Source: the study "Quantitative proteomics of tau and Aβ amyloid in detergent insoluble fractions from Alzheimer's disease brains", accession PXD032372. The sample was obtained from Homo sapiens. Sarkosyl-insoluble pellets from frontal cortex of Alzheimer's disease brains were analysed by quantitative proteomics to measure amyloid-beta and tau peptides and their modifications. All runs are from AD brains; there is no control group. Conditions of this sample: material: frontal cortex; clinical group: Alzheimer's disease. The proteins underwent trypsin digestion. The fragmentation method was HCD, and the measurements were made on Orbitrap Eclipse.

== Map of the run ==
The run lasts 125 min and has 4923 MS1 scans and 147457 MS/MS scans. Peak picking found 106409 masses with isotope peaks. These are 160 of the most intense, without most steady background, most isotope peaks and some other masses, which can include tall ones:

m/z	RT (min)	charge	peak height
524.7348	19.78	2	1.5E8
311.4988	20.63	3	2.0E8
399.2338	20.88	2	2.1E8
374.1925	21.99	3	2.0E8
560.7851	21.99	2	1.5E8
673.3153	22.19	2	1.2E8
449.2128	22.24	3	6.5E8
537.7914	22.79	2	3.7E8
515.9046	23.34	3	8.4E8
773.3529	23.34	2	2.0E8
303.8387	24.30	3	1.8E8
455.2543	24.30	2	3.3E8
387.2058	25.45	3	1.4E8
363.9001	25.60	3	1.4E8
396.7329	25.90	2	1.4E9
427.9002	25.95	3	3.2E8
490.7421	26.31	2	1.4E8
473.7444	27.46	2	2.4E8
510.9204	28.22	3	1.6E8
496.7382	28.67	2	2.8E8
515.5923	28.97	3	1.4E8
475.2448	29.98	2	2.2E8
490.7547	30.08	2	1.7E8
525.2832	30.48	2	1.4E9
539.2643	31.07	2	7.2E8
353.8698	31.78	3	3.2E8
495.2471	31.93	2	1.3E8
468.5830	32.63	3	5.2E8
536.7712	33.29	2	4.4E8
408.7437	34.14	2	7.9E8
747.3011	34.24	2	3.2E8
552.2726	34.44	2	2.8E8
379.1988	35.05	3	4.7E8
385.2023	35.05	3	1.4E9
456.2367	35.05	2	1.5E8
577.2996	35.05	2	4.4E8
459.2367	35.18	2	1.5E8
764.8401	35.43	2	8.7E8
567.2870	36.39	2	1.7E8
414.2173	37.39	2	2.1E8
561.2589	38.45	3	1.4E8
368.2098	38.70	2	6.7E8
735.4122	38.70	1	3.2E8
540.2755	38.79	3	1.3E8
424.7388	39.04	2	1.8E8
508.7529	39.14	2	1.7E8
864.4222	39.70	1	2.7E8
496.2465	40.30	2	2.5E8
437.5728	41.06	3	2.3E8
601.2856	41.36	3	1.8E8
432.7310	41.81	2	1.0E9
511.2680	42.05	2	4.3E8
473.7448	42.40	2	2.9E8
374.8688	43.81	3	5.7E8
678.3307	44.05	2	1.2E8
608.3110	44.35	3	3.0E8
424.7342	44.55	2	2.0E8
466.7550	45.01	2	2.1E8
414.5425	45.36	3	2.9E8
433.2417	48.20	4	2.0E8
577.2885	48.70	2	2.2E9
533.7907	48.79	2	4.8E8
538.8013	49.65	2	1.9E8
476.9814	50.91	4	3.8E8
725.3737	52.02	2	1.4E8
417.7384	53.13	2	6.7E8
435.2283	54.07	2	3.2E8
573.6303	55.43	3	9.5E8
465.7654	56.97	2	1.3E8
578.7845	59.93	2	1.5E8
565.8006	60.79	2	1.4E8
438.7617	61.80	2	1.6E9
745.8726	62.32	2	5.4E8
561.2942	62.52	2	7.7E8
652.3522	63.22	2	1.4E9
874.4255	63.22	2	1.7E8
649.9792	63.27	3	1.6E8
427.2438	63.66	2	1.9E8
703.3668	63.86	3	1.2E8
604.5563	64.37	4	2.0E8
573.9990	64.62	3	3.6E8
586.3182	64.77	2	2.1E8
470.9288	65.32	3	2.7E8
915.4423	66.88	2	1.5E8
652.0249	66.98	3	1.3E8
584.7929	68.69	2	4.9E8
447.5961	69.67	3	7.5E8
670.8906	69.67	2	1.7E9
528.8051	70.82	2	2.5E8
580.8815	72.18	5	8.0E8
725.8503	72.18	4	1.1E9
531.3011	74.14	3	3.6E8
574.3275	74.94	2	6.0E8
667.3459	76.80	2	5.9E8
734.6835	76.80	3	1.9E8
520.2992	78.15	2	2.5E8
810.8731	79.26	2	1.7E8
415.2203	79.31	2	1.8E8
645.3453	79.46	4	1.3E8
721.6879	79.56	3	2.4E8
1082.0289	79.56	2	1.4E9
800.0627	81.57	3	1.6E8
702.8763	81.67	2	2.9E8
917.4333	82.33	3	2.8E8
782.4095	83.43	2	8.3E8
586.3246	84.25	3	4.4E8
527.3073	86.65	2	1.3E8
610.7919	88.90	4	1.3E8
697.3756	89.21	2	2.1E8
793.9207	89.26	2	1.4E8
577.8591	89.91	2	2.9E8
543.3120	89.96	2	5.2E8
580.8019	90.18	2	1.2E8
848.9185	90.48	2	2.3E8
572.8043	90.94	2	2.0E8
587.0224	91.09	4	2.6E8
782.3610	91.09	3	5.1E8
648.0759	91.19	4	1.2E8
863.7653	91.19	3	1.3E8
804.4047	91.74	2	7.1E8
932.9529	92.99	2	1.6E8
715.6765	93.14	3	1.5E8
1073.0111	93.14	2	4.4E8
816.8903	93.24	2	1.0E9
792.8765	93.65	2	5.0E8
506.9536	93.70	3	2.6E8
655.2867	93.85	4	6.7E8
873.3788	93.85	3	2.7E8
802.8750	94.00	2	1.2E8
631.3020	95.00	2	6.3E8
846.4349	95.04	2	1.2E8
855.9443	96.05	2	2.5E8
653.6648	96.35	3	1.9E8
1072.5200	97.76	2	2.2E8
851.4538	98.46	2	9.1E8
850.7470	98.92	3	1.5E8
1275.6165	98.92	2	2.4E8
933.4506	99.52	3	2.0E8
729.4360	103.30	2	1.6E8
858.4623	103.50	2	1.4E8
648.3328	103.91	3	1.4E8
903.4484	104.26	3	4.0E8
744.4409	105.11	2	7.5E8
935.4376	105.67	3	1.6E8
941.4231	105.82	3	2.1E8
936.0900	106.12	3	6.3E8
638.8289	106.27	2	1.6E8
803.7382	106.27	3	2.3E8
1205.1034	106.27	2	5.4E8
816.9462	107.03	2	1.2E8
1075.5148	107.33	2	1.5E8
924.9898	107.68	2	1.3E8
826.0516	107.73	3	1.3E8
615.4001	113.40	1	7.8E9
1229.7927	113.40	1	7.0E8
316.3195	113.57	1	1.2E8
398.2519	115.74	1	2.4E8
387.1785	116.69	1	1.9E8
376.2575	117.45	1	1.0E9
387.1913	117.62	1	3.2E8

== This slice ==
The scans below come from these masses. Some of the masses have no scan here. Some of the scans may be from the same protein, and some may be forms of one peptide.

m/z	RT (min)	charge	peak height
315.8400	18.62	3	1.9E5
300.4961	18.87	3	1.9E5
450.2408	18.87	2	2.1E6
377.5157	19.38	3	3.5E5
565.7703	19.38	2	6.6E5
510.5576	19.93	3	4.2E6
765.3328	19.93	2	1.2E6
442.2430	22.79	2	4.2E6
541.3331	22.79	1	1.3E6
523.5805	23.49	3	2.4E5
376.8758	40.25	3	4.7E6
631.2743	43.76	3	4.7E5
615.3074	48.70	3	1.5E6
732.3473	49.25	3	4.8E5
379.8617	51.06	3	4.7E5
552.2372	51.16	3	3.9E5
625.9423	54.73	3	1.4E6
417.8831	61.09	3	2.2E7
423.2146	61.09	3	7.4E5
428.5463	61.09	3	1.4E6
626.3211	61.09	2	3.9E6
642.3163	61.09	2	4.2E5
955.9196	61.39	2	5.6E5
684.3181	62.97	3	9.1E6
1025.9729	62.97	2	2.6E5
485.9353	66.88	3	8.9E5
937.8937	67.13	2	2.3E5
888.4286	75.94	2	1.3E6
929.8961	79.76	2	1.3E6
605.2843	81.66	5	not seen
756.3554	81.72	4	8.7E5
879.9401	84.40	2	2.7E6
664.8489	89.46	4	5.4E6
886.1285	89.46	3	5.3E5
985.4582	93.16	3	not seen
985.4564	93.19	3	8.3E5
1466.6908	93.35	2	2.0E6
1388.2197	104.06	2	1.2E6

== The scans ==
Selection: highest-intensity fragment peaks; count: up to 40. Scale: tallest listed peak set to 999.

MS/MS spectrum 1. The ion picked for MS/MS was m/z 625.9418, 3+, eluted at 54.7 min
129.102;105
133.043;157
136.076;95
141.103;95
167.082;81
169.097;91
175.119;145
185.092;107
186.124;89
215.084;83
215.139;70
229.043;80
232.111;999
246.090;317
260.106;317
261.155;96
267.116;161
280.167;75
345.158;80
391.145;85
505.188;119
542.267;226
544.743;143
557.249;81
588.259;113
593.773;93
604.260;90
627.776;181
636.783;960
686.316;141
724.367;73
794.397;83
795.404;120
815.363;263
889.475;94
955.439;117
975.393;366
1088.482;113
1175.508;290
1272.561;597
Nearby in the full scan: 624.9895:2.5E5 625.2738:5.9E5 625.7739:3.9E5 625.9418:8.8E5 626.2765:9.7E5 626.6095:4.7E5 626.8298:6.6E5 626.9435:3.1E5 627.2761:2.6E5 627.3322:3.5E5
Candidate: C(+57.02)VMNVPSLC(+57.02)GTDHTER
How sure: firm, 99%
Marked peaks:
| m/z | ion |
|---|---|
| 175.119 | y1 |
| 542.267 | y4 |
| 815.363 | y7 |
| 975.393 | y8 |
| 1088.482 | y9 |
| 544.743 | y9^2+ |
| 1175.508 | y10 |
| 588.259 | y10^2+ |
| 1272.561 | y11 |
| 636.783 | y11^2+ |
| 686.316 | y12^2+ |
| 260.106 | b2 |
| 391.145 | b3 |
| 505.188 | b4 |
| 604.260 | b5 |
| 627.776 | y11-18^2+ |
| 133.043 | a1 |
| 232.111 | a2 |
| 167.082 | int(PS-18) |
| 185.092 | int(PS) |
| 246.090 | int(MN) |
| 345.158 | int(VMN) |

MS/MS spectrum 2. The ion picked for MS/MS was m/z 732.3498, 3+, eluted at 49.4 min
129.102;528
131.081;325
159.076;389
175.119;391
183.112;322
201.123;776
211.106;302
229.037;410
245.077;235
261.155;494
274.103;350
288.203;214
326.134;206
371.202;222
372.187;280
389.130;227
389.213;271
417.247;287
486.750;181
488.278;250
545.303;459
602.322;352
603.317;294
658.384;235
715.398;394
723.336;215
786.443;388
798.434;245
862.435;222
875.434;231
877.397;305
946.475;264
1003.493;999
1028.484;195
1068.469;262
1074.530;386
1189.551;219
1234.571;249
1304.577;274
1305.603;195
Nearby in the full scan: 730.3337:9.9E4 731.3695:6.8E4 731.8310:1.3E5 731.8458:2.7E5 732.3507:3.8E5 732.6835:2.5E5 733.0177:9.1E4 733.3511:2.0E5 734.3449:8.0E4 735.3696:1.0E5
Candidate: KDVVIQDDDVEC(+57.02)TM(+15.99)VEKR
How sure: good, 90%
Marked peaks:
| m/z | ion |
|---|---|
| 175.119 | y1 |
| 1068.469 | y8 |
| 877.397 | y14^2+ |
| 798.434 | b7 |
| 1028.484 | b9 |
| 875.434 | y7-64 |
Likely also present: EVDEQM(+15.99)LNVQNK (2+, m/z 731.84): y2 261.155, y3 389.213, y4 488.278, y5 602.322, y10 1234.571

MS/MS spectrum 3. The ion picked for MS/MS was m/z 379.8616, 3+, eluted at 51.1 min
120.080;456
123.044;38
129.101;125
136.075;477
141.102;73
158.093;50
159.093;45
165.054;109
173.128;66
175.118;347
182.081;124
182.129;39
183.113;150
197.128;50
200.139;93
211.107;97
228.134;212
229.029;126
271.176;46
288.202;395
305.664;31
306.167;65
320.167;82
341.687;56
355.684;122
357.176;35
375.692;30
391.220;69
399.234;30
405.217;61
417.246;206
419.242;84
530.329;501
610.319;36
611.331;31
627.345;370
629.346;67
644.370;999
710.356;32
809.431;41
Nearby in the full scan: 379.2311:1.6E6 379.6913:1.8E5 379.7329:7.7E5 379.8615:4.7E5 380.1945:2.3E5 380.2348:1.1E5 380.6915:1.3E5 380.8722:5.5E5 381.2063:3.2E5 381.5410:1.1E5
Candidate: FKEPHAVFY
How sure: fair, 75%
Marked peaks:
| m/z | ion |
|---|---|
| 182.081 | y1 |
| 405.217 | b3 |
| 320.167 | b5^2+ |
| 710.356 | b6 |
| 355.684 | b6^2+ |
| 809.431 | b7 |
| 120.080 | F immonium |
| 136.075 | Y immonium |

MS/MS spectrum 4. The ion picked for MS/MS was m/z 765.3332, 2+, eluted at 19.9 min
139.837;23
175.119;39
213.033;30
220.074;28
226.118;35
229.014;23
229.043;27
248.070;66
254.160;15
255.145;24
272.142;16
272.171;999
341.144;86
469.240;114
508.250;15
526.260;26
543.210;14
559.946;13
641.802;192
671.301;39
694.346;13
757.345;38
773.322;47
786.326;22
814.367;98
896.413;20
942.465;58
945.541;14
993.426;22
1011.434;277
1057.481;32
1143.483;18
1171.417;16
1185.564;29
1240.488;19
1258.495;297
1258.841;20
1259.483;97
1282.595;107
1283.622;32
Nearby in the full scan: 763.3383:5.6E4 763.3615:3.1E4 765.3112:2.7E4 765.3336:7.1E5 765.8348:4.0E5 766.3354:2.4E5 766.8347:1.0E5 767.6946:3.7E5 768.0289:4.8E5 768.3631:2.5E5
Candidate: SC(+57.02)PGADKGPASDDPR
How sure: firm, 99%
Marked peaks:
| m/z | ion |
|---|---|
| 175.119 | y1 |
| 272.171 | y2 |
| 757.345 | y7 |
| 814.367 | y8 |
| 942.465 | y9 |
| 1057.481 | y10 |
| 1282.595 | y13 |
| 641.802 | y13^2+ |
| 248.070 | b2 |
| 773.322 | b8 |
| 1143.483 | b12 |
| 1258.495 | b13 |
| 254.160 | y2-18 |
| 255.145 | y2-17 |
| 1240.488 | b13-18 |
| 220.074 | a2 |
| 226.118 | int(PGA) |
| 341.144 | int(PGAD) |
| 469.240 | int(PGADK) |
| 526.260 | int(PGADKG) |

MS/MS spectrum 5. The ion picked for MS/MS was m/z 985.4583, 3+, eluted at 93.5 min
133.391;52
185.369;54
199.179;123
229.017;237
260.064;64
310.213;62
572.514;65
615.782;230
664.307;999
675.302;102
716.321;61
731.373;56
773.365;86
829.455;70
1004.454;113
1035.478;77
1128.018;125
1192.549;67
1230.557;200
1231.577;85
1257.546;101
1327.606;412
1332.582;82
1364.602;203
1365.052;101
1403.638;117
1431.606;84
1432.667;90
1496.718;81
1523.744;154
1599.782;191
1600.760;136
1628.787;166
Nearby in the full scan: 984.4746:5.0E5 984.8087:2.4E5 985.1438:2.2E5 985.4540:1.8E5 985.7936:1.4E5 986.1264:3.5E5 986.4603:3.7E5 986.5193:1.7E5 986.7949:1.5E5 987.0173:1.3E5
Candidate: LLSQEEGEYFNVPVPPEGSEANEELR plus a sodium ion in place of a proton (+21.982 Da), site not determined
How sure: tentative, 40%
Marked peaks:
| m/z | ion |
|---|---|
| 731.373 | y6 |
| 1004.454 | y9 |
| 1230.557 | y11 |
| 615.782 | y11^2+ |
| 1327.606 | y12 |
| 664.307 | y12^2+ |
| 1523.744 | y14 |
| 1128.018 | y20^2+ |
| 1192.549 | y21^2+ |
| 1364.602 | y24^2+ |
| 1332.582 | b11 |
| 199.179 | a2 |

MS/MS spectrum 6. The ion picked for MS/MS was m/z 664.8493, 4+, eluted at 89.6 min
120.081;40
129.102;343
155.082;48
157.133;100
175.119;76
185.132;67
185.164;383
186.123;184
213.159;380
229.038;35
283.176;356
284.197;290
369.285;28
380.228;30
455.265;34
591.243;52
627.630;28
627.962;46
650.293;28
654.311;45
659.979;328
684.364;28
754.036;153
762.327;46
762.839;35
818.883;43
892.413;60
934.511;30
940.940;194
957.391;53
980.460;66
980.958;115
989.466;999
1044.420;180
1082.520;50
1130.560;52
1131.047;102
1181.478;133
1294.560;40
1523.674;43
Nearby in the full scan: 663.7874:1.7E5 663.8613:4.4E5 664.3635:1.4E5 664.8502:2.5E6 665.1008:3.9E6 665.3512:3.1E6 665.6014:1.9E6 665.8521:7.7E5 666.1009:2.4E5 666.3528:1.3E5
Candidate: VLALPGKPPFLTQLHSC(+57.02)FQTMDR
How sure: firm, 99%
Marked peaks:
| m/z | ion |
|---|---|
| 175.119 | y1 |
| 650.293 | y5 |
| 957.391 | y7 |
| 1044.420 | y8 |
| 1181.478 | y9 |
| 591.243 | y9^2+ |
| 1294.560 | y10 |
| 1523.674 | y12 |
| 818.883 | y13^2+ |
| 892.413 | y14^2+ |
| 940.940 | y15^2+ |
| 627.630 | y15^3+ |
| 989.466 | y16^2+ |
| 659.979 | y16^3+ |
| 1130.560 | y19^2+ |
| 754.036 | y19^3+ |
| 213.159 | b2 |
| 284.197 | b3 |
| 980.460 | y16-18^2+ |
| 980.958 | y16-17^2+ |
| 185.164 | a2 |
| 155.082 | int(PG) |
| 186.123 | int(GK) |
| 283.176 | int(PGK) |
| 380.228 | int(PGKP) |
| 455.265 | int(PPFL) |
| 120.081 | F immonium |
| 627.962 | y15^3+ isotope |

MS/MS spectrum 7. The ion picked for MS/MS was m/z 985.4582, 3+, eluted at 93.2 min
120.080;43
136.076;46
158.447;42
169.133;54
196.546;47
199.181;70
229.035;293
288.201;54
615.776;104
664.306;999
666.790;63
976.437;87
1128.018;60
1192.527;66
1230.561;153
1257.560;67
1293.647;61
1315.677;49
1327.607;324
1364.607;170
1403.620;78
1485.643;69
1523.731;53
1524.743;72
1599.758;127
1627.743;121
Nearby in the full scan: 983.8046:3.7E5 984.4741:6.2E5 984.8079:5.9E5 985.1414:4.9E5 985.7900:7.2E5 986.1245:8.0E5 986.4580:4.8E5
Candidate: LLSQEEGEYFNVPVPPEGSEANEELR with a sodium ion in place of a proton (+21.982 Da); the site is not settled
How sure: tentative, 40%
Marked peaks:
| m/z | ion |
|---|---|
| 288.201 | y2 |
| 1230.561 | y11 |
| 615.776 | y11^2+ |
| 1327.607 | y12 |
| 664.306 | y12^2+ |
| 1523.731 | y14 |
| 1128.018 | y20^2+ |
| 1192.527 | y21^2+ |
| 1364.607 | y24^2+ |
| 1627.743 | b14 |
| 199.181 | a2 |
| 1599.758 | a14 |
| 120.080 | F immonium |
| 136.076 | Y immonium |
| 1524.743 | y14 isotope |

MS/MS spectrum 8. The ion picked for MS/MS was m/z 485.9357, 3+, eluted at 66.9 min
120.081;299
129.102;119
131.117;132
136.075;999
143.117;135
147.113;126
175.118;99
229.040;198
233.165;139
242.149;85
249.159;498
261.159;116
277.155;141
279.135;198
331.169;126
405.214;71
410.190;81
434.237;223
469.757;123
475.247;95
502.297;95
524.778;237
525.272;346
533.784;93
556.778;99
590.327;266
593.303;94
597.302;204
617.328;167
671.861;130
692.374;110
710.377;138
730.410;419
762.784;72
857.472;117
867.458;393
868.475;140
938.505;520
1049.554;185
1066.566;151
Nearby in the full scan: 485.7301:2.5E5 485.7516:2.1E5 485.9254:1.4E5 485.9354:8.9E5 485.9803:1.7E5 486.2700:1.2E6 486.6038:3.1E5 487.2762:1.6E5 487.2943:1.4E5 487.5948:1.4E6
Candidate: IYIQAHIDRDVL
How sure: firm, 99%
Marked peaks:
| m/z | ion |
|---|---|
| 502.297 | y4 |
| 617.328 | y5 |
| 730.410 | y6 |
| 867.458 | y7 |
| 434.237 | y7^2+ |
| 938.505 | y8 |
| 469.757 | y8^2+ |
| 1066.566 | y9 |
| 533.784 | y9^2+ |
| 590.327 | y10^2+ |
| 671.861 | y11^2+ |
| 277.155 | b2 |
| 524.778 | y9-18^2+ |
| 525.272 | y9-17^2+ |
| 249.159 | a2 |
| 242.149 | int(IQ) |
| 405.214 | int(YIQ) |
| 136.075 | Y immonium |

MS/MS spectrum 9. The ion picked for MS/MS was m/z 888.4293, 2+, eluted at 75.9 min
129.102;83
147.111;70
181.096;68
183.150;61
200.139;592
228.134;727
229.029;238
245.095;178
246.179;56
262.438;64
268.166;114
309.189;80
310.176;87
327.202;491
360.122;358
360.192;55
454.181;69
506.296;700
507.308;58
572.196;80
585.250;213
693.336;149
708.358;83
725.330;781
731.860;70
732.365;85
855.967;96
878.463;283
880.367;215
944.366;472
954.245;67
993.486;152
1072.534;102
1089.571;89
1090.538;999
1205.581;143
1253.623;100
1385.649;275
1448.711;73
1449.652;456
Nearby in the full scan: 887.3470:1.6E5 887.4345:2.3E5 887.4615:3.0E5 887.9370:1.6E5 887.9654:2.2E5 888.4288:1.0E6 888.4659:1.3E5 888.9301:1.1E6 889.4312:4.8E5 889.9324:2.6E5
Candidate: NLVPM(+15.99)DPN(+0.98)GLSDPYVK
How sure: fair, 80%
Other contenders: NLVP(+15.99)MDPN(+0.98)GLSDPYVK (speculative, 20%)
Too few site-determining ions to place the modification firmly.
Marked peaks (first sequence):
| m/z | ion |
|---|---|
| 147.111 | y1 |
| 246.179 | y2 |
| 506.296 | y4 |
| 708.358 | y6 |
| 878.463 | y8 |
| 993.486 | y9 |
| 1090.538 | y10 |
| 1449.652 | y13 |
| 725.330 | y13^2+ |
| 228.134 | b2 |
| 327.202 | b3 |
| 129.102 | y1-18 |
| 1072.534 | y10-18 |
| 1385.649 | y13-64 |
| 309.189 | b3-18 |
| 310.176 | b3-17 |
| 200.139 | a2 |
| 245.095 | int(PM(+15.99)) |
| 360.122 | int(PM(+15.99)D) |
| 360.192 | int(PYV) |
| 585.250 | int(PN(+0.98)GLSD) |

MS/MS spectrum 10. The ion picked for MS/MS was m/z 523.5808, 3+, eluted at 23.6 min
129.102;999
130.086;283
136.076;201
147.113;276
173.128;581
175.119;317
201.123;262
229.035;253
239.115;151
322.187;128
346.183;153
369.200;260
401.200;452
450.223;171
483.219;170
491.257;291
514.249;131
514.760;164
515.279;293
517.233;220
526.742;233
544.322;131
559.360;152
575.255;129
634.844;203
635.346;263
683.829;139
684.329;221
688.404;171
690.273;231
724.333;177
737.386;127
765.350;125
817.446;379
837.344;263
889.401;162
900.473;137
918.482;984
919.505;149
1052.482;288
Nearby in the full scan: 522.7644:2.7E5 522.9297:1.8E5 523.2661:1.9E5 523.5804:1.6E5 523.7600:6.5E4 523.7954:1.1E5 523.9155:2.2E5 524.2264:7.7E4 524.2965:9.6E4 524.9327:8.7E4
Candidate: TTNTVSKFDNN(+0.98)GNR
How sure: good, 90%
Other contenders: TTNTVSKFDN(+0.98)NGNR (speculative, 5%)
Too few site-determining ions to place the modification firmly.
Marked peaks (first sequence):
| m/z | ion |
|---|---|
| 175.119 | y1 |
| 346.183 | y3 |
| 575.255 | y5 |
| 690.273 | y6 |
| 837.344 | y7 |
| 483.219 | y8^2+ |
| 1052.482 | y9 |
| 526.742 | y9^2+ |
| 683.829 | y12^2+ |
| 684.329 | y12^2+ isotope |

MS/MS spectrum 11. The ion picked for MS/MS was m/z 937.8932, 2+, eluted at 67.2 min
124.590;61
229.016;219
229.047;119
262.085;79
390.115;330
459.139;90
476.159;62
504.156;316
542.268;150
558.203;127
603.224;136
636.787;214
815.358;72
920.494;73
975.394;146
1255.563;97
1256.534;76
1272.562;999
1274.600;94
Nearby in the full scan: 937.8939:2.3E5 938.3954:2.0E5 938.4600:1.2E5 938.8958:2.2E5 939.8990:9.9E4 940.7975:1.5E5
Candidate: C(+39.99)VM(+15.99)NVPSLC(+57.02)GTDHTER
How sure: tentative, 40%
Marked peaks:
| m/z | ion |
|---|---|
| 542.268 | y4 |
| 815.358 | y7 |
| 975.394 | y8 |
| 1272.562 | y11 |
| 636.787 | y11^2+ |
| 390.115 | b3 |
| 504.156 | b4 |
| 603.224 | b5 |
| 262.085 | int(M(+15.99)N) |

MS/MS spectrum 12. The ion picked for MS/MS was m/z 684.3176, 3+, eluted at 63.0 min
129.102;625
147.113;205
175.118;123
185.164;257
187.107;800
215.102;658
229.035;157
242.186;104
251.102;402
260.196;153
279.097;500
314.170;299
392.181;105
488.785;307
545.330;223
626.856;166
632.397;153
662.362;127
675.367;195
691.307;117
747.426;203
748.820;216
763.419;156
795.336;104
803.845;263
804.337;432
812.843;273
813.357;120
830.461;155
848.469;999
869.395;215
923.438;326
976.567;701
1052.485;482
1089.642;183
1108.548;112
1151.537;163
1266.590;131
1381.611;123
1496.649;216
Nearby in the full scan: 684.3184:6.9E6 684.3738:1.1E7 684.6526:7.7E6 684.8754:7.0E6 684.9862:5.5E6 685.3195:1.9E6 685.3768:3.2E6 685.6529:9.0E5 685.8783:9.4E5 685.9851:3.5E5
Candidate: DVVIQDDDVEC(+57.02)TMVEKR
How sure: firm, 99%
Marked peaks:
| m/z | ion |
|---|---|
| 175.118 | y1 |
| 662.362 | y5 |
| 763.419 | y6 |
| 923.438 | y7 |
| 1052.485 | y8 |
| 1151.537 | y9 |
| 1266.590 | y10 |
| 1381.611 | y11 |
| 691.307 | y11^2+ |
| 1496.649 | y12 |
| 748.820 | y12^2+ |
| 812.843 | y13^2+ |
| 869.395 | y14^2+ |
| 215.102 | b2 |
| 314.170 | b3 |
| 803.845 | y13-18^2+ |
| 804.337 | y13-17^2+ |
| 187.107 | a2 |

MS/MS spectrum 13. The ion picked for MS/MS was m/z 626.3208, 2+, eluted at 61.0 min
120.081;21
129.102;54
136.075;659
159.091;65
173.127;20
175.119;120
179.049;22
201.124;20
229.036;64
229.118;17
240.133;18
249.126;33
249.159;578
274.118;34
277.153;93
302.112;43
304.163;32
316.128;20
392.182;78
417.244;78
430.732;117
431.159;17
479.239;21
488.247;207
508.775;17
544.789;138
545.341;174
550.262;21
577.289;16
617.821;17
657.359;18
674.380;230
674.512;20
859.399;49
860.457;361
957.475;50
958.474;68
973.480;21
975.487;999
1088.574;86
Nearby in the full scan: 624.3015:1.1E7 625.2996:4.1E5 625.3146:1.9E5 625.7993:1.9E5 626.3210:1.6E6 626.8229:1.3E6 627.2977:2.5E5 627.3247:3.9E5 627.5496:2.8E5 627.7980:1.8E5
Candidate: YIDWEKLER
How sure: firm, 99%
Marked peaks:
| m/z | ion |
|---|---|
| 175.119 | y1 |
| 304.163 | y2 |
| 417.244 | y3 |
| 545.341 | y4 |
| 674.380 | y5 |
| 860.457 | y6 |
| 430.732 | y6^2+ |
| 975.487 | y7 |
| 488.247 | y7^2+ |
| 1088.574 | y8 |
| 544.789 | y8^2+ |
| 277.153 | b2 |
| 392.182 | b3 |
| 657.359 | y5-17 |
| 957.475 | y7-18 |
| 958.474 | y7-17 |
| 479.239 | y7-18^2+ |
| 249.159 | a2 |
| 201.124 | int(ID-28) |
| 229.118 | int(ID) |
| 274.118 | int(DW-28) |
| 302.112 | int(DW) |
| 316.128 | int(WE) |
| 136.075 | Y immonium |
| 159.091 | W immonium |

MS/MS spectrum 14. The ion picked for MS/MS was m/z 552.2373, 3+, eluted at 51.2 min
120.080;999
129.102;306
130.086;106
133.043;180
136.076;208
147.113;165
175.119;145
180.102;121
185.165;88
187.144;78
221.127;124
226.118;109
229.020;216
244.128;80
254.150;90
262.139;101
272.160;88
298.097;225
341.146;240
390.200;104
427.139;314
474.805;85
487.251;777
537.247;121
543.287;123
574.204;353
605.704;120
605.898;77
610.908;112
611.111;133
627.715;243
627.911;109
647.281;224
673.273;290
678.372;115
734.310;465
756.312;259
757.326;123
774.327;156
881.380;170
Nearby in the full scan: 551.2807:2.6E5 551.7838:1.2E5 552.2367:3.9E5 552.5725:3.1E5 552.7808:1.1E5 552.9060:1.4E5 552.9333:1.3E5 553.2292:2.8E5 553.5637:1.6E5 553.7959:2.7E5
Candidate: C(+57.02)HEFVTFSC(+57.02)PGADK
How sure: firm, 99%
Marked peaks:
| m/z | ion |
|---|---|
| 147.113 | y1 |
| 262.139 | y2 |
| 390.200 | y4 |
| 487.251 | y5 |
| 244.128 | y5^2+ |
| 647.281 | y6 |
| 734.310 | y7 |
| 881.380 | y8 |
| 298.097 | b2 |
| 427.139 | b3 |
| 574.204 | b4 |
| 673.273 | b5 |
| 774.327 | b6 |
| 129.102 | y1-18 |
| 130.086 | y1-17 |
| 756.312 | b6-18 |
| 133.043 | a1 |
| 226.118 | int(PGA) |
| 341.146 | int(PGAD) |
| 120.080 | F immonium |

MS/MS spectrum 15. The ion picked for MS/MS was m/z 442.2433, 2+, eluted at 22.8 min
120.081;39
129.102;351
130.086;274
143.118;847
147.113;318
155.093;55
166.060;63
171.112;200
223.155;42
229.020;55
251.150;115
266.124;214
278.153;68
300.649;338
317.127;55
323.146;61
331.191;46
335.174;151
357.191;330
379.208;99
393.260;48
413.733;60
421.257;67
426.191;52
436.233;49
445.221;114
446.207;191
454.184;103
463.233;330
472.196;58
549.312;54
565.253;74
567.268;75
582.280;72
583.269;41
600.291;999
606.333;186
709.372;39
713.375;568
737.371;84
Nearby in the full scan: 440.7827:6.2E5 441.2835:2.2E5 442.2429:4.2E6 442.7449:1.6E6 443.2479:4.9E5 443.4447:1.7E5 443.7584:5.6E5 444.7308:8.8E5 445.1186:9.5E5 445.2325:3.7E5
Candidate: GLIHQGMK
How sure: firm, 99%
Marked peaks:
| m/z | ion |
|---|---|
| 147.113 | y1 |
| 278.153 | y2 |
| 335.174 | y3 |
| 463.233 | y4 |
| 600.291 | y5 |
| 300.649 | y5^2+ |
| 713.375 | y6 |
| 357.191 | y6^2+ |
| 413.733 | y7^2+ |
| 171.112 | b2 |
| 421.257 | b4 |
| 549.312 | b5 |
| 606.333 | b6 |
| 737.371 | b7 |
| 129.102 | y1-18 |
| 130.086 | y1-17 |
| 445.221 | y4-18 |
| 446.207 | y4-17 |
| 583.269 | y5-17 |
| 143.118 | a2 |
| 393.260 | a4 |
| 223.155 | int(IH-28) |
| 251.150 | int(IH) |
| 266.124 | int(HQ) |
| 317.127 | int(QGM) |
| 323.146 | int(HQG) |
| 379.208 | int(IHQ) |
| 436.233 | int(IHQG) |
| 454.184 | int(HQGM) |

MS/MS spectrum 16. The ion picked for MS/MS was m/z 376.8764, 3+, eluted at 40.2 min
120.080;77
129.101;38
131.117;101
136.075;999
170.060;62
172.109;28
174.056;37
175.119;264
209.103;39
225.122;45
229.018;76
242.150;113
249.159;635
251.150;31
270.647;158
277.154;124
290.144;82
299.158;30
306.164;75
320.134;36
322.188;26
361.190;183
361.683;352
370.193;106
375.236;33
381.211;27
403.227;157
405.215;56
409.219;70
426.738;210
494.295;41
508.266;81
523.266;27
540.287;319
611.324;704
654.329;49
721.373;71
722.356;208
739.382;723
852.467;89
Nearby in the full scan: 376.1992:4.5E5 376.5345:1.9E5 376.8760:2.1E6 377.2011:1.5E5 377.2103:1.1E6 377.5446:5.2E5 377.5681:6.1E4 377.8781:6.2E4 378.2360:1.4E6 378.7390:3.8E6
Compared with scan 8, the neutral mass is about 327.18 Da lighter. Recurring here: that scan's b2. Moved by the same mass, divided by the ion's charge: scan 8's y4 to 175.119 (y1 here), y5 to 290.144 (y2 here), y6 to 403.227 (y3 here), y7 to 540.287 (y4 here), y7^2+ to 270.647 (y4^2+ here).
Candidate: IYIQAHIDR
How sure: firm, 99%
Marked peaks:
| m/z | ion |
|---|---|
| 175.119 | y1 |
| 290.144 | y2 |
| 403.227 | y3 |
| 540.287 | y4 |
| 270.647 | y4^2+ |
| 611.324 | y5 |
| 306.164 | y5^2+ |
| 739.382 | y6 |
| 370.193 | y6^2+ |
| 852.467 | y7 |
| 426.738 | y7^2+ |
| 508.266 | y8^2+ |
| 277.154 | b2 |
| 523.266 | y4-17 |
| 721.373 | y6-18 |
| 722.356 | y6-17 |
| 361.190 | y6-18^2+ |
| 361.683 | y6-17^2+ |
| 249.159 | a2 |
| 209.103 | int(AH) |
| 242.150 | int(IQ) |
| 251.150 | int(HI) |
| 322.188 | int(AHI) |
| 405.215 | int(YIQ) |
| 136.075 | Y immonium |

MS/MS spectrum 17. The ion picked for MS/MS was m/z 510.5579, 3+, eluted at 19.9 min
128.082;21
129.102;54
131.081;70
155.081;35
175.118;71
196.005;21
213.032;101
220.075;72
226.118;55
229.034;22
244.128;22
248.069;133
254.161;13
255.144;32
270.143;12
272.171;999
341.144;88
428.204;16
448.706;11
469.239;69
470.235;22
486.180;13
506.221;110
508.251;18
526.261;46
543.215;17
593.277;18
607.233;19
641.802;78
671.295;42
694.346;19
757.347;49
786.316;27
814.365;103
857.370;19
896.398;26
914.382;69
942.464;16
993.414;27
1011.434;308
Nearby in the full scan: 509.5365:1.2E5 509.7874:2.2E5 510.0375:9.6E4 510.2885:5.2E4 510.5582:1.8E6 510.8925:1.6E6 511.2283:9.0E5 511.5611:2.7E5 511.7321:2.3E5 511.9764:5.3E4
The same neutral mass as scan 4, at another charge and at about the same time. Shared peaks include scan 4's b2, y1, y2, y7, y8, y9 and y13^2+.
Candidate: SC(+57.02)PGADKGPASDDPR
How sure: firm, 99%
Marked peaks:
| m/z | ion |
|---|---|
| 175.118 | y1 |
| 272.171 | y2 |
| 757.347 | y7 |
| 814.365 | y8 |
| 942.464 | y9 |
| 593.277 | y12^2+ |
| 641.802 | y13^2+ |
| 428.204 | y13^3+ |
| 248.069 | b2 |
| 254.161 | y2-18 |
| 255.144 | y2-17 |
| 220.075 | a2 |
| 155.081 | int(PG) |
| 226.118 | int(PGA) |
| 244.128 | int(DK) |
| 341.144 | int(PGAD) |
| 469.239 | int(PGADK) |
| 486.180 | int(PASDD) |
| 526.261 | int(PGADKG) |

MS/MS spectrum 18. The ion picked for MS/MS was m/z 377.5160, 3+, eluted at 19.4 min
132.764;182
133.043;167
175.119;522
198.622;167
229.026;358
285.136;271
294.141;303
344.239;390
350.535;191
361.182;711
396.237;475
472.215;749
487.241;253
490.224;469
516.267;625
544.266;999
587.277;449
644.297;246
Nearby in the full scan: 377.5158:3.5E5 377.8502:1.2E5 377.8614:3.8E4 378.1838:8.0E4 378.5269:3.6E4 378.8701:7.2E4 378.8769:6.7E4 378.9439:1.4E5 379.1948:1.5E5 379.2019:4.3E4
Candidate: RLGC(+57.02)GPEGER
How sure: firm, 99%
Marked peaks:
| m/z | ion |
|---|---|
| 175.119 | y1 |
| 361.182 | y3 |
| 490.224 | y4 |
| 587.277 | y5 |
| 294.141 | y5^2+ |
| 644.297 | y6 |
| 487.241 | b4 |
| 544.266 | b5 |
| 472.215 | y4-18 |
| 285.136 | y5-18^2+ |
| 516.267 | a5 |
| 133.043 | C(cam) immonium |

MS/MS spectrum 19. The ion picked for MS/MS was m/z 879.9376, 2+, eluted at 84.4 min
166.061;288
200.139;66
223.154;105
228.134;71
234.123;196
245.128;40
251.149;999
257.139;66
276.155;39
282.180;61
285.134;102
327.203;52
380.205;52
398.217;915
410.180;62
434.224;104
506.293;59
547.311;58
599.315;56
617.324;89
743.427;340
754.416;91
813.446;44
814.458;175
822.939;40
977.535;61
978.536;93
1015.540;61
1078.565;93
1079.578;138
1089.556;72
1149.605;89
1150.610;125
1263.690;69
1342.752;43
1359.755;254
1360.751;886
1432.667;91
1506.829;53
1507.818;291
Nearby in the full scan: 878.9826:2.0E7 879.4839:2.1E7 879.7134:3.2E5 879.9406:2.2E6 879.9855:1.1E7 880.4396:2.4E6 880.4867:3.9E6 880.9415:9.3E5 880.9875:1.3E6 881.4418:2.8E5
Candidate: NLVPMDPNGLSDPYVK
How sure: good, 90%
Marked peaks:
| m/z | ion |
|---|---|
| 506.293 | y4 |
| 1089.556 | y10 |
| 1432.667 | y13 |
| 228.134 | b2 |
| 327.203 | b3 |
| 200.139 | a2 |
Likely also present: IHFPLATYAPVISAEK (2+, m/z 878.98): b2 251.149, y2 276.155, b3 398.217, y4 434.224, y5 547.311, y7 743.427, y9 977.535, y13 1359.755

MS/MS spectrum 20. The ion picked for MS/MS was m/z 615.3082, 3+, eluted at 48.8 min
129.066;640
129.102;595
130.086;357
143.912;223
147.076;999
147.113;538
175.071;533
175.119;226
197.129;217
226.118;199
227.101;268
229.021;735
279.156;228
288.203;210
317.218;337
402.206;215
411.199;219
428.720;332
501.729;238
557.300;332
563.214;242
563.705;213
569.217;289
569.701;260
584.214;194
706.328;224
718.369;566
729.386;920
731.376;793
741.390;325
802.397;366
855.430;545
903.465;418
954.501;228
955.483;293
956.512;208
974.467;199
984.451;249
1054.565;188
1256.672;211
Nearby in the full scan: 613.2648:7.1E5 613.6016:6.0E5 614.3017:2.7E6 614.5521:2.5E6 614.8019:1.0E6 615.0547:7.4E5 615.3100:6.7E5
Candidate: KLC(+57.02)PQC(+57.02)NTITAPGDLR
How sure: good, 90%
Marked peaks:
| m/z | ion |
|---|---|
| 175.119 | y1 |
| 288.203 | y2 |
| 557.300 | y5 |
| 279.156 | y5^2+ |
| 729.386 | y7 |
| 501.729 | b8^2+ |
Likely also present: SSSSVHLM(+15.99)EPQTTVVHNATDGIK (4+, m/z 614.30): y1 147.113, b2 175.071, y3 317.218, y7 718.369, y8 855.430, y9 954.501

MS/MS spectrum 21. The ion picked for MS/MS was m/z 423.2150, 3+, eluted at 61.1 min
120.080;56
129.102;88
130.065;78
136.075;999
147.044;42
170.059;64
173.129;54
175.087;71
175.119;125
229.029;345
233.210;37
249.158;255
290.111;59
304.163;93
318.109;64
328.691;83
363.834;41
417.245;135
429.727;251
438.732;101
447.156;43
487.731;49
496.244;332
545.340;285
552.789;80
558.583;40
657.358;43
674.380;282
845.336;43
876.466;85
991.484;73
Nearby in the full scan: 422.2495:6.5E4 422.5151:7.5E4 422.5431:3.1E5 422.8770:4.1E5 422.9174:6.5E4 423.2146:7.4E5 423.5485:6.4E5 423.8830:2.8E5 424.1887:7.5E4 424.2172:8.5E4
Relative to scan 13, the neutral mass is about 16.00 Da heavier. Recurring here: scan 13's y1, y2, y3, y4 and y5. Shifted by that mass, divided by the ion's charge: scan 13's y6 to 876.466, y6^2+ to 438.732, y7 to 991.484, y7^2+ to 496.244, y8^2+ to 552.789.
Candidate: YIDW(+15.99)EKLER
How sure: good, 90%
Marked peaks:
| m/z | ion |
|---|---|
| 175.119 | y1 |
| 304.163 | y2 |
| 417.245 | y3 |
| 545.340 | y4 |
| 674.380 | y5 |
| 876.466 | y6 |
| 438.732 | y6^2+ |
| 991.484 | y7 |
| 496.244 | y7^2+ |
| 552.789 | y8^2+ |
| 657.358 | y5-17 |
| 328.691 | y5-18^2+ |
| 429.727 | y6-18^2+ |
| 487.731 | y7-17^2+ |
| 249.158 | a2 |
| 290.111 | int(DW(+15.99)-28) |
| 318.109 | int(DW(+15.99)) |
| 136.075 | Y immonium |

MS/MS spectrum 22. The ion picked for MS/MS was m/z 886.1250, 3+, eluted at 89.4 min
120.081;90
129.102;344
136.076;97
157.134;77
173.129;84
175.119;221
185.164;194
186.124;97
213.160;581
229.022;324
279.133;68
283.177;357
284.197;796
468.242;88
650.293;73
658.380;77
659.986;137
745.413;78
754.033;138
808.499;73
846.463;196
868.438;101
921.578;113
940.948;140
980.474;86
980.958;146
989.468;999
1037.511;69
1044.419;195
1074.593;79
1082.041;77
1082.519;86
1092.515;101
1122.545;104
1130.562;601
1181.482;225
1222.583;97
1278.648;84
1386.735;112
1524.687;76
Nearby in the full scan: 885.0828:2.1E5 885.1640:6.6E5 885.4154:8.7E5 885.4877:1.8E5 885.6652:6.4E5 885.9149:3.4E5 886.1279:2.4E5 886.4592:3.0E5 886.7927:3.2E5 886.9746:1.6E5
The same neutral mass as scan 6, in a different charge state and at about the same time. Recurring here: scan 6's b3, y1, y5, y8, y9, y15^2+, y16^2+ and y19^2+.
Candidate: VLALPGKPPFLTQLHSC(+57.02)FQTMDR
How sure: good, 90%
Marked peaks:
| m/z | ion |
|---|---|
| 175.119 | y1 |
| 650.293 | y5 |
| 1044.419 | y8 |
| 1181.482 | y9 |
| 940.948 | y15^2+ |
| 989.468 | y16^2+ |
| 1130.562 | y19^2+ |
| 213.160 | b2 |
| 284.197 | b3 |
| 980.958 | y16-17^2+ |
| 185.164 | a2 |
| 186.124 | int(GK) |
| 283.177 | int(PGK) |
| 120.081 | F immonium |

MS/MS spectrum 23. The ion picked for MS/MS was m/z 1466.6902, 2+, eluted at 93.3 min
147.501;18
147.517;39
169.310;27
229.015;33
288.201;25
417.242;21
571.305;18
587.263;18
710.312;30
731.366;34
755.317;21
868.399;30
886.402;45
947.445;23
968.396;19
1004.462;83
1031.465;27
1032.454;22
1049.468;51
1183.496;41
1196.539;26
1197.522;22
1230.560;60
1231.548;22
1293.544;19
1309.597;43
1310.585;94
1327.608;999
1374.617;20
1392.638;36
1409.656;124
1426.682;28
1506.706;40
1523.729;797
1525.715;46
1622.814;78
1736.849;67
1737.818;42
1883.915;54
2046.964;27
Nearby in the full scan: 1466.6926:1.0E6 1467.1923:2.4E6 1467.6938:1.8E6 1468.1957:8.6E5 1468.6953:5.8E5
Candidate: LLSQEEGEYFNVPVPPEGSEANEELR
How sure: firm, 99%
Marked peaks:
| m/z | ion |
|---|---|
| 288.201 | y2 |
| 417.242 | y3 |
| 731.366 | y6 |
| 947.445 | y8 |
| 1004.462 | y9 |
| 1230.560 | y11 |
| 1327.608 | y12 |
| 1426.682 | y13 |
| 1523.729 | y14 |
| 1622.814 | y15 |
| 1736.849 | y16 |
| 1883.915 | y17 |
| 2046.964 | y18 |
| 571.305 | b5 |
| 886.402 | b8 |
| 1049.468 | b9 |
| 1196.539 | b10 |
| 1310.585 | b11 |
| 1409.656 | b12 |
| 1506.706 | b13 |
| 1309.597 | y12-18 |
| 868.399 | b8-18 |
| 1031.465 | b9-18 |
| 1032.454 | b9-17 |
| 1293.544 | b11-17 |
| 1392.638 | b12-17 |

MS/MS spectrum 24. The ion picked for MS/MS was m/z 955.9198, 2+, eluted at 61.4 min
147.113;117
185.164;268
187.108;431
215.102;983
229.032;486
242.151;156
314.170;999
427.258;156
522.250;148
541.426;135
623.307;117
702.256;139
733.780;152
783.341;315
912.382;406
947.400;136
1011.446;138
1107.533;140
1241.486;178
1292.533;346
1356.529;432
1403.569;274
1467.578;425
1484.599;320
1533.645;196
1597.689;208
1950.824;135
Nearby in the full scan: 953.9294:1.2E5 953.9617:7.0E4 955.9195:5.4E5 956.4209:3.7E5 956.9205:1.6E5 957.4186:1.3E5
Against scan 12, this peptide measures about 140.11 Da lighter. Recurring here: that scan's b2 and b3. Shifted by that mass: scan 12's y5 to 522.250 (y4 here), y6 to 623.307 (y5 here), y7 to 783.341 (y6 here), y8 to 912.382 (y7 here), y9 to 1011.446 (y8 here).
Candidate: DVVIQDDDVEC(+57.02)TM(+15.99)VEK
How sure: firm, 99%
Marked peaks:
| m/z | ion |
|---|---|
| 147.113 | y1 |
| 522.250 | y4 |
| 623.307 | y5 |
| 783.341 | y6 |
| 912.382 | y7 |
| 1011.446 | y8 |
| 1241.486 | y10 |
| 1356.529 | y11 |
| 1484.599 | y12 |
| 1597.689 | y13 |
| 215.102 | b2 |
| 314.170 | b3 |
| 427.258 | b4 |
| 1292.533 | y11-64 |
| 1467.578 | y12-17 |
| 733.780 | y12-18^2+ |
| 187.108 | a2 |
| 947.400 | prec-17^2+ |
| 242.151 | int(IQ) |

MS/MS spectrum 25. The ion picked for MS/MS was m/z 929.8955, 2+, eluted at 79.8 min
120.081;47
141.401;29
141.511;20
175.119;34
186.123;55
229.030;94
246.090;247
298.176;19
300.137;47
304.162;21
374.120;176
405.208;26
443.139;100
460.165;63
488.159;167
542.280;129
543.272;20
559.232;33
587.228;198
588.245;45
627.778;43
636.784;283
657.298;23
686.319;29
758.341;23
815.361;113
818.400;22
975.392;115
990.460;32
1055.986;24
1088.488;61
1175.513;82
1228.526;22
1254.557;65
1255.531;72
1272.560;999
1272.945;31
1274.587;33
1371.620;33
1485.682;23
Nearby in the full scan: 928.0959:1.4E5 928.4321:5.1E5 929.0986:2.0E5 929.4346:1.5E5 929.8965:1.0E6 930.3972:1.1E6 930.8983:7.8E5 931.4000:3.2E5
Against scan 1, this peptide measures about 17.03 Da lighter. Shared peaks include scan 1's y1, y7, y8, y9, y10, y11, y11^2+ and y12^2+. Shifted by that mass: scan 1's b3 to 374.120, b4 to 488.159, b5 to 587.228.
Candidate: C(+39.99)VMNVPSLC(+57.02)GTDHTER
How sure: fair, 70%
Marked peaks:
| m/z | ion |
|---|---|
| 175.119 | y1 |
| 304.162 | y2 |
| 405.208 | y3 |
| 657.298 | y5 |
| 758.341 | y6 |
| 815.361 | y7 |
| 975.392 | y8 |
| 1088.488 | y9 |
| 1175.513 | y10 |
| 1272.560 | y11 |
| 636.784 | y11^2+ |
| 1371.620 | y12 |
| 686.319 | y12^2+ |
| 1485.682 | y13 |
| 374.120 | b3 |
| 488.159 | b4 |
| 587.228 | b5 |
| 1254.557 | y11-18 |
| 1255.531 | y11-17 |
| 627.778 | y11-18^2+ |
| 460.165 | a4 |
| 559.232 | a5 |
| 246.090 | int(MN) |
| 298.176 | int(PSL) |

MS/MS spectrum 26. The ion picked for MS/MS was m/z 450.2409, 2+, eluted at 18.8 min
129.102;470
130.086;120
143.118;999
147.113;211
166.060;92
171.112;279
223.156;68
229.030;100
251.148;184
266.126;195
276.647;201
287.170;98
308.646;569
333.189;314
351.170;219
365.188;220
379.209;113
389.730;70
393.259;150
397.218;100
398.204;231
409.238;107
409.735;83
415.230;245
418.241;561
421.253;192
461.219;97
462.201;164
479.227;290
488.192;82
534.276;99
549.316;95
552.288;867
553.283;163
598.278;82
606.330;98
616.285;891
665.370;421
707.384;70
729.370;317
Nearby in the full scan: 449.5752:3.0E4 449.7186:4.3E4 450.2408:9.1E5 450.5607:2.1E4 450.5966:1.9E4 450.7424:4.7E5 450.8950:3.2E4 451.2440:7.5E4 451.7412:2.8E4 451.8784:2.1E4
Compared with scan 15, the neutral mass is about 16.00 Da heavier. Shared peaks include scan 15's b2, b4, b5, b6 and y1. Moved by the same mass, divided by the ion's charge: that scan's y3 to 351.170, y4 to 479.227, y5 to 616.285, y5^2+ to 308.646, y6 to 729.370.
Candidate: GLIHQGM(+15.99)K
How sure: firm, 99%
Marked peaks:
| m/z | ion |
|---|---|
| 147.113 | y1 |
| 351.170 | y3 |
| 479.227 | y4 |
| 616.285 | y5 |
| 308.646 | y5^2+ |
| 729.370 | y6 |
| 365.188 | y6^2+ |
| 171.112 | b2 |
| 421.253 | b4 |
| 549.316 | b5 |
| 606.330 | b6 |
| 129.102 | y1-18 |
| 130.086 | y1-17 |
| 287.170 | y3-64 |
| 415.230 | y4-64 |
| 461.219 | y4-18 |
| 462.201 | y4-17 |
| 552.288 | y5-64 |
| 276.647 | y5-64^2+ |
| 665.370 | y6-64 |
| 333.189 | y6-64^2+ |
| 143.118 | a2 |
| 393.259 | a4 |
| 418.241 | prec-64^2+ |
| 223.156 | int(IH-28) |
| 251.148 | int(IH) |
| 266.126 | int(HQ) |
| 379.209 | int(IHQ) |

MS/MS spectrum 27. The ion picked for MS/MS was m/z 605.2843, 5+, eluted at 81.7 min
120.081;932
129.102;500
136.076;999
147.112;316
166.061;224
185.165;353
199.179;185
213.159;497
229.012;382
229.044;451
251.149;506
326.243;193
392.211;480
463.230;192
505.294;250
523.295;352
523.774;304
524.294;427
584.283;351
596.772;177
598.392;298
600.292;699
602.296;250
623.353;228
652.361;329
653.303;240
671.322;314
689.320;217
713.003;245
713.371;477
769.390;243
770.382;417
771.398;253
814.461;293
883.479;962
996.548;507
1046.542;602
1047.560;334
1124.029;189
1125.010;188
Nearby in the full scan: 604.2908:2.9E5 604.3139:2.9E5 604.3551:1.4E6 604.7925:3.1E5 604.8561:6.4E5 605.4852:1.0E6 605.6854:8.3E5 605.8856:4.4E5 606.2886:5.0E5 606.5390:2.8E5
Against scan 15, this peptide measures about 2138.91 Da heavier. Shared peaks include that scan's y1, y4, y5 and y6.
Candidate: IHTYSSPTFC(+57.02)DHC(+57.02)GSLLYGLIHQGMK
How sure: good, 90%
Marked peaks:
| m/z | ion |
|---|---|
| 147.112 | y1 |
| 463.230 | y4 |
| 600.292 | y5 |
| 713.371 | y6 |
| 883.479 | y8 |
| 1046.542 | y9 |
| 523.774 | y9^2+ |
| 251.149 | b2 |
| 602.296 | b5 |
| 689.320 | b6 |
| 129.102 | y1-18 |
| 584.283 | b5-18 |
| 671.322 | b6-18 |
| 120.081 | F immonium |
| 136.076 | Y immonium |

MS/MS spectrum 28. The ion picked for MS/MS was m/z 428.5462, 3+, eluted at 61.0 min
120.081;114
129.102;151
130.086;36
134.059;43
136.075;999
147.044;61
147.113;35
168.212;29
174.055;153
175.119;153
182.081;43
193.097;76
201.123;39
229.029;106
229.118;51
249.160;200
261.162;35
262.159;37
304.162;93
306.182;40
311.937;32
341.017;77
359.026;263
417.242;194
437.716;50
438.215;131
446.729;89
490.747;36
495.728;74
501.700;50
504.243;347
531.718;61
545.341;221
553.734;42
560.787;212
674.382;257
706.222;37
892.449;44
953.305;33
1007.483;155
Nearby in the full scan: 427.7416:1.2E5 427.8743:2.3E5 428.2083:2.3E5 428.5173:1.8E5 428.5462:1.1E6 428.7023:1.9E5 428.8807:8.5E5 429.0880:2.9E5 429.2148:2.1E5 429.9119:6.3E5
Compared with scan 13, this peptide measures about 31.99 Da heavier. Recurring here: scan 13's y1, y2, y3, y4 and y5. Shifted by that mass, divided by the ion's charge: scan 13's y6 to 892.449, y6^2+ to 446.729, y7 to 1007.483, y7^2+ to 504.243, y8^2+ to 560.787.
Candidate: YIDW(+31.99)EKLER
How sure: good, 90%
Marked peaks:
| m/z | ion |
|---|---|
| 175.119 | y1 |
| 304.162 | y2 |
| 417.242 | y3 |
| 545.341 | y4 |
| 674.382 | y5 |
| 892.449 | y6 |
| 446.729 | y6^2+ |
| 1007.483 | y7 |
| 504.243 | y7^2+ |
| 560.787 | y8^2+ |
| 490.747 | b7^2+ |
| 437.716 | y6-18^2+ |
| 438.215 | y6-17^2+ |
| 495.728 | y7-17^2+ |
| 249.160 | a2 |
| 201.123 | int(ID-28) |
| 229.118 | int(ID) |
| 136.075 | Y immonium |

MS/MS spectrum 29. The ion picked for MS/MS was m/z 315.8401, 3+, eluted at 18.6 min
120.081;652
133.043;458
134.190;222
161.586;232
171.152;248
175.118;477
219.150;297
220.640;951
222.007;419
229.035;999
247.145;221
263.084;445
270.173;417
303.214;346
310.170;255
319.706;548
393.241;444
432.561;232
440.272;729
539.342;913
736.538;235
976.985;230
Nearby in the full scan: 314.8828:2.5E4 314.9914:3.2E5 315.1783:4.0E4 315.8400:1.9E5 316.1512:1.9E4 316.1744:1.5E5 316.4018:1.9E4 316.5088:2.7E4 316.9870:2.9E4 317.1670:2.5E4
Candidate: C(+57.02)FVVHKR
How sure: firm, 99%
Marked peaks:
| m/z | ion |
|---|---|
| 175.118 | y1 |
| 303.214 | y2 |
| 440.272 | y3 |
| 220.640 | y3^2+ |
| 539.342 | y4 |
| 270.173 | y4^2+ |
| 319.706 | y5^2+ |
| 393.241 | y6^2+ |
| 133.043 | a1 |
| 219.150 | int(FV-28) |
| 247.145 | int(FV) |
| 120.081 | F immonium |

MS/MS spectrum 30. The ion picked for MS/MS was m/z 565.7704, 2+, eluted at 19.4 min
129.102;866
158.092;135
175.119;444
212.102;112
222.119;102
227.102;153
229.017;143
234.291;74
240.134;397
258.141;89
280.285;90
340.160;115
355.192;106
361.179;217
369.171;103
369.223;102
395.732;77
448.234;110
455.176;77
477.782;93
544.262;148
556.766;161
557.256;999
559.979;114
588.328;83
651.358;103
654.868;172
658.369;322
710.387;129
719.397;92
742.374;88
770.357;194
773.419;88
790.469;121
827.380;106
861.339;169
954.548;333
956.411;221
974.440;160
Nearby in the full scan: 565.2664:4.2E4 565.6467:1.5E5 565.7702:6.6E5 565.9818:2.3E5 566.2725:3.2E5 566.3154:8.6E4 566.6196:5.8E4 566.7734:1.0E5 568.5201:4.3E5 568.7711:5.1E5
Same neutral mass as scan 18, in a different charge state and at about the same time. Shared peaks include that scan's b5, y1 and y3.
Candidate: RLGC(+57.02)GPEGER
How sure: firm, 99%
Marked peaks:
| m/z | ion |
|---|---|
| 175.119 | y1 |
| 361.179 | y3 |
| 861.339 | y8 |
| 974.440 | y9 |
| 544.262 | b5 |
| 770.357 | b7 |
| 827.380 | b8 |
| 956.411 | b9 |
| 158.092 | y1-17 |
| 556.766 | prec-18^2+ |
| 557.256 | prec-17^2+ |

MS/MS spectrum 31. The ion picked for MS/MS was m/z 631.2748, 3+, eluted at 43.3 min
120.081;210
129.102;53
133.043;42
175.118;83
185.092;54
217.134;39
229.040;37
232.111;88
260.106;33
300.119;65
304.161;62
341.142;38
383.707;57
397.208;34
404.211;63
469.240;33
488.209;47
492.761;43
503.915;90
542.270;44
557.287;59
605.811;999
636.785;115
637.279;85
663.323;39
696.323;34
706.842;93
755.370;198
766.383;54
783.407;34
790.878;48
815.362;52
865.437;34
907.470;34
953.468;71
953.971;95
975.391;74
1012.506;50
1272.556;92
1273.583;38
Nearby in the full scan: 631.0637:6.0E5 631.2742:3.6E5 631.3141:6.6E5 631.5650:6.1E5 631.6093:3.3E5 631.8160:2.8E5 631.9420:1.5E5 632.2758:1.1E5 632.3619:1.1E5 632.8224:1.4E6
Against scan 1, the neutral mass is about 16.00 Da heavier. Recurring here: scan 1's b2, y1, y4, y7, y8, y11 and y11^2+.
Candidate: C(+57.02)VM(+15.99)NVPSLC(+57.02)GTDHTER
How sure: good, 90%
Marked peaks:
| m/z | ion |
|---|---|
| 175.118 | y1 |
| 304.161 | y2 |
| 542.270 | y4 |
| 815.362 | y7 |
| 975.391 | y8 |
| 1272.556 | y11 |
| 636.785 | y11^2+ |
| 260.106 | b2 |
| 133.043 | a1 |
| 232.111 | a2 |

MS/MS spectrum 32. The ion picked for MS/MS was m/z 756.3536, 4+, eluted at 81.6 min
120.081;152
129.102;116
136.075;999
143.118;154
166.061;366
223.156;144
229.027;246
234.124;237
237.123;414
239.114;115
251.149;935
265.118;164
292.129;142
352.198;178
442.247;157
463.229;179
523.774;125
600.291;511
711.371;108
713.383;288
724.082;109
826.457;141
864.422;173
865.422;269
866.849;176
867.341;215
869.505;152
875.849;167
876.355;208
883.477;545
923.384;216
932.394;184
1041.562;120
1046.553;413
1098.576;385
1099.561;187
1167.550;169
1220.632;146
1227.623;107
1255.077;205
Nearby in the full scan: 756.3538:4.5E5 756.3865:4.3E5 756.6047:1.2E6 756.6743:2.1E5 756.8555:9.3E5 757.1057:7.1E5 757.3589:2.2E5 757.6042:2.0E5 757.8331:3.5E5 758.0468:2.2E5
The same neutral mass as scan 27, at another charge and at about the same time. Shared peaks include scan 27's b2, y4, y5, y6, y8, y9 and y9^2+.
Candidate: IHTYSSPTFC(+57.02)DHC(+57.02)GSLLYGLIHQGMK
How sure: good, 90%
Marked peaks:
| m/z | ion |
|---|---|
| 463.229 | y4 |
| 600.291 | y5 |
| 713.383 | y6 |
| 826.457 | y7 |
| 883.477 | y8 |
| 442.247 | y8^2+ |
| 1046.553 | y9 |
| 523.774 | y9^2+ |
| 1167.550 | y20^2+ |
| 251.149 | b2 |
| 352.198 | b3 |
| 875.849 | b15^2+ |
| 932.394 | b16^2+ |
| 129.102 | y1-18 |
| 866.849 | b15-18^2+ |
| 923.384 | b16-18^2+ |
| 223.156 | a2 |
| 237.123 | int(TY-28) |
| 239.114 | int(HT) |
| 265.118 | int(TY) |
| 120.081 | F immonium |
| 136.075 | Y immonium |
| 876.355 | b15^2+ isotope |
Likely also present: GINEGGDLPEELLR (2+, m/z 756.39): y7 869.505, y9 1041.562, y10 1098.576, y11 1227.623

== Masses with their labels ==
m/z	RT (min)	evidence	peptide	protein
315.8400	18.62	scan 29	C(+57.02)FVVHKR	PRKCB (or a close relative)
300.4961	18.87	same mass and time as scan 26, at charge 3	GLIHQGM(+15.99)K	PRKCB (or a close relative)
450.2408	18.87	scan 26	GLIHQGM(+15.99)K	PRKCB (or a close relative)
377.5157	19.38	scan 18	RLGC(+57.02)GPEGER	PRKCB (or a close relative)
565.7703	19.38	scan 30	RLGC(+57.02)GPEGER	PRKCB (or a close relative)
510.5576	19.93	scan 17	SC(+57.02)PGADKGPASDDPR	PRKCB
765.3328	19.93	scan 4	SC(+57.02)PGADKGPASDDPR	PRKCB
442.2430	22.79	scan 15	GLIHQGMK	PRKCB (or a close relative)
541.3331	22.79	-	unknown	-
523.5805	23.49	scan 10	TTNTVSKFDNN(+0.98)GNR (site uncertain)	PRKCB
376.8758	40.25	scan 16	IYIQAHIDR	PRKCB
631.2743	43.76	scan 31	C(+57.02)VM(+15.99)NVPSLC(+57.02)GTDHTER	PRKCB
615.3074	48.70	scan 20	KLC(+57.02)PQC(+57.02)NTITAPGDLR	RNF220
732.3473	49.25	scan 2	KDVVIQDDDVEC(+57.02)TM(+15.99)VEKR	PRKCB (or a close relative)
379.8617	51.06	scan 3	FKEPHAVFY (uncertain)	PRKCB, if the peptide is right
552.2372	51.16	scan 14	C(+57.02)HEFVTFSC(+57.02)PGADK	PRKCB (or a close relative)
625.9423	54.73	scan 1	C(+57.02)VMNVPSLC(+57.02)GTDHTER	PRKCB
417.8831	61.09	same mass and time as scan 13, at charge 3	YIDWEKLER	PRKCB
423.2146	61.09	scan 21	YIDW(+15.99)EKLER	PRKCB
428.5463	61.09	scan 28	YIDW(+31.99)EKLER	PRKCB
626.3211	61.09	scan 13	YIDWEKLER	PRKCB
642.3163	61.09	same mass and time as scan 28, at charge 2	YIDW(+31.99)EKLER	PRKCB
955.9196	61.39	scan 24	DVVIQDDDVEC(+57.02)TM(+15.99)VEK	PRKCB (or a close relative)
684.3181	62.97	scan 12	DVVIQDDDVEC(+57.02)TMVEKR	PRKCB (or a close relative)
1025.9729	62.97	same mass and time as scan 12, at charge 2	DVVIQDDDVEC(+57.02)TMVEKR	PRKCB (or a close relative)
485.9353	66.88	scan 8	IYIQAHIDRDVL	PRKCB
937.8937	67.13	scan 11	C(+39.99)VM(+15.99)NVPSLC(+57.02)GTDHTER (only a guess)	PRKCB, if the peptide is right
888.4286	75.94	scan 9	NLVPM(+15.99)DPN(+0.98)GLSDPYVK (site uncertain)	PRKCB
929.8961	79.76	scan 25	C(+39.99)VMNVPSLC(+57.02)GTDHTER (uncertain)	PRKCB, if the peptide is right
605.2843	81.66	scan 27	IHTYSSPTFC(+57.02)DHC(+57.02)GSLLYGLIHQGMK	PRKCB
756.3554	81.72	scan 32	IHTYSSPTFC(+57.02)DHC(+57.02)GSLLYGLIHQGMK	PRKCB
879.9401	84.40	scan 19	NLVPMDPNGLSDPYVK	PRKCB
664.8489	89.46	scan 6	VLALPGKPPFLTQLHSC(+57.02)FQTMDR	PRKCB
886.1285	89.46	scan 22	VLALPGKPPFLTQLHSC(+57.02)FQTMDR	PRKCB
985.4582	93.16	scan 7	LLSQEEGEYFNVPVPPEGSEANEELR + a sodium ion in place of a proton (+21.982 Da) (site open) (only a guess)	PRKCB, if the peptide is right
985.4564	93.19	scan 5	LLSQEEGEYFNVPVPPEGSEANEELR plus a sodium ion in place of a proton (+21.982 Da), site not determined (only a guess)	PRKCB, if the peptide is right
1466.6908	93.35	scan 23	LLSQEEGEYFNVPVPPEGSEANEELR	PRKCB
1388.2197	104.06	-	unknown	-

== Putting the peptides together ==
- Scans 1, 2, 4, 6, 8, 9, 10, 12, 13, 14, 15, 16, 17, 18, 19, 21, 22, 23, 24, 26, 27, 28, 29, 30, 31 and 32: 17 peptides of Protein kinase C beta type (PRKCB, P05771). These scans cover residues 71-99, 106-131, 143-158, 162-173, 182-197, 277-302, 321-334, 375-415, 583-592 and 602-610 of its 671 residues. 7 of the peptides could also come from a close relative. Scans 3, 5, 7, 11 and 25 may belong here too.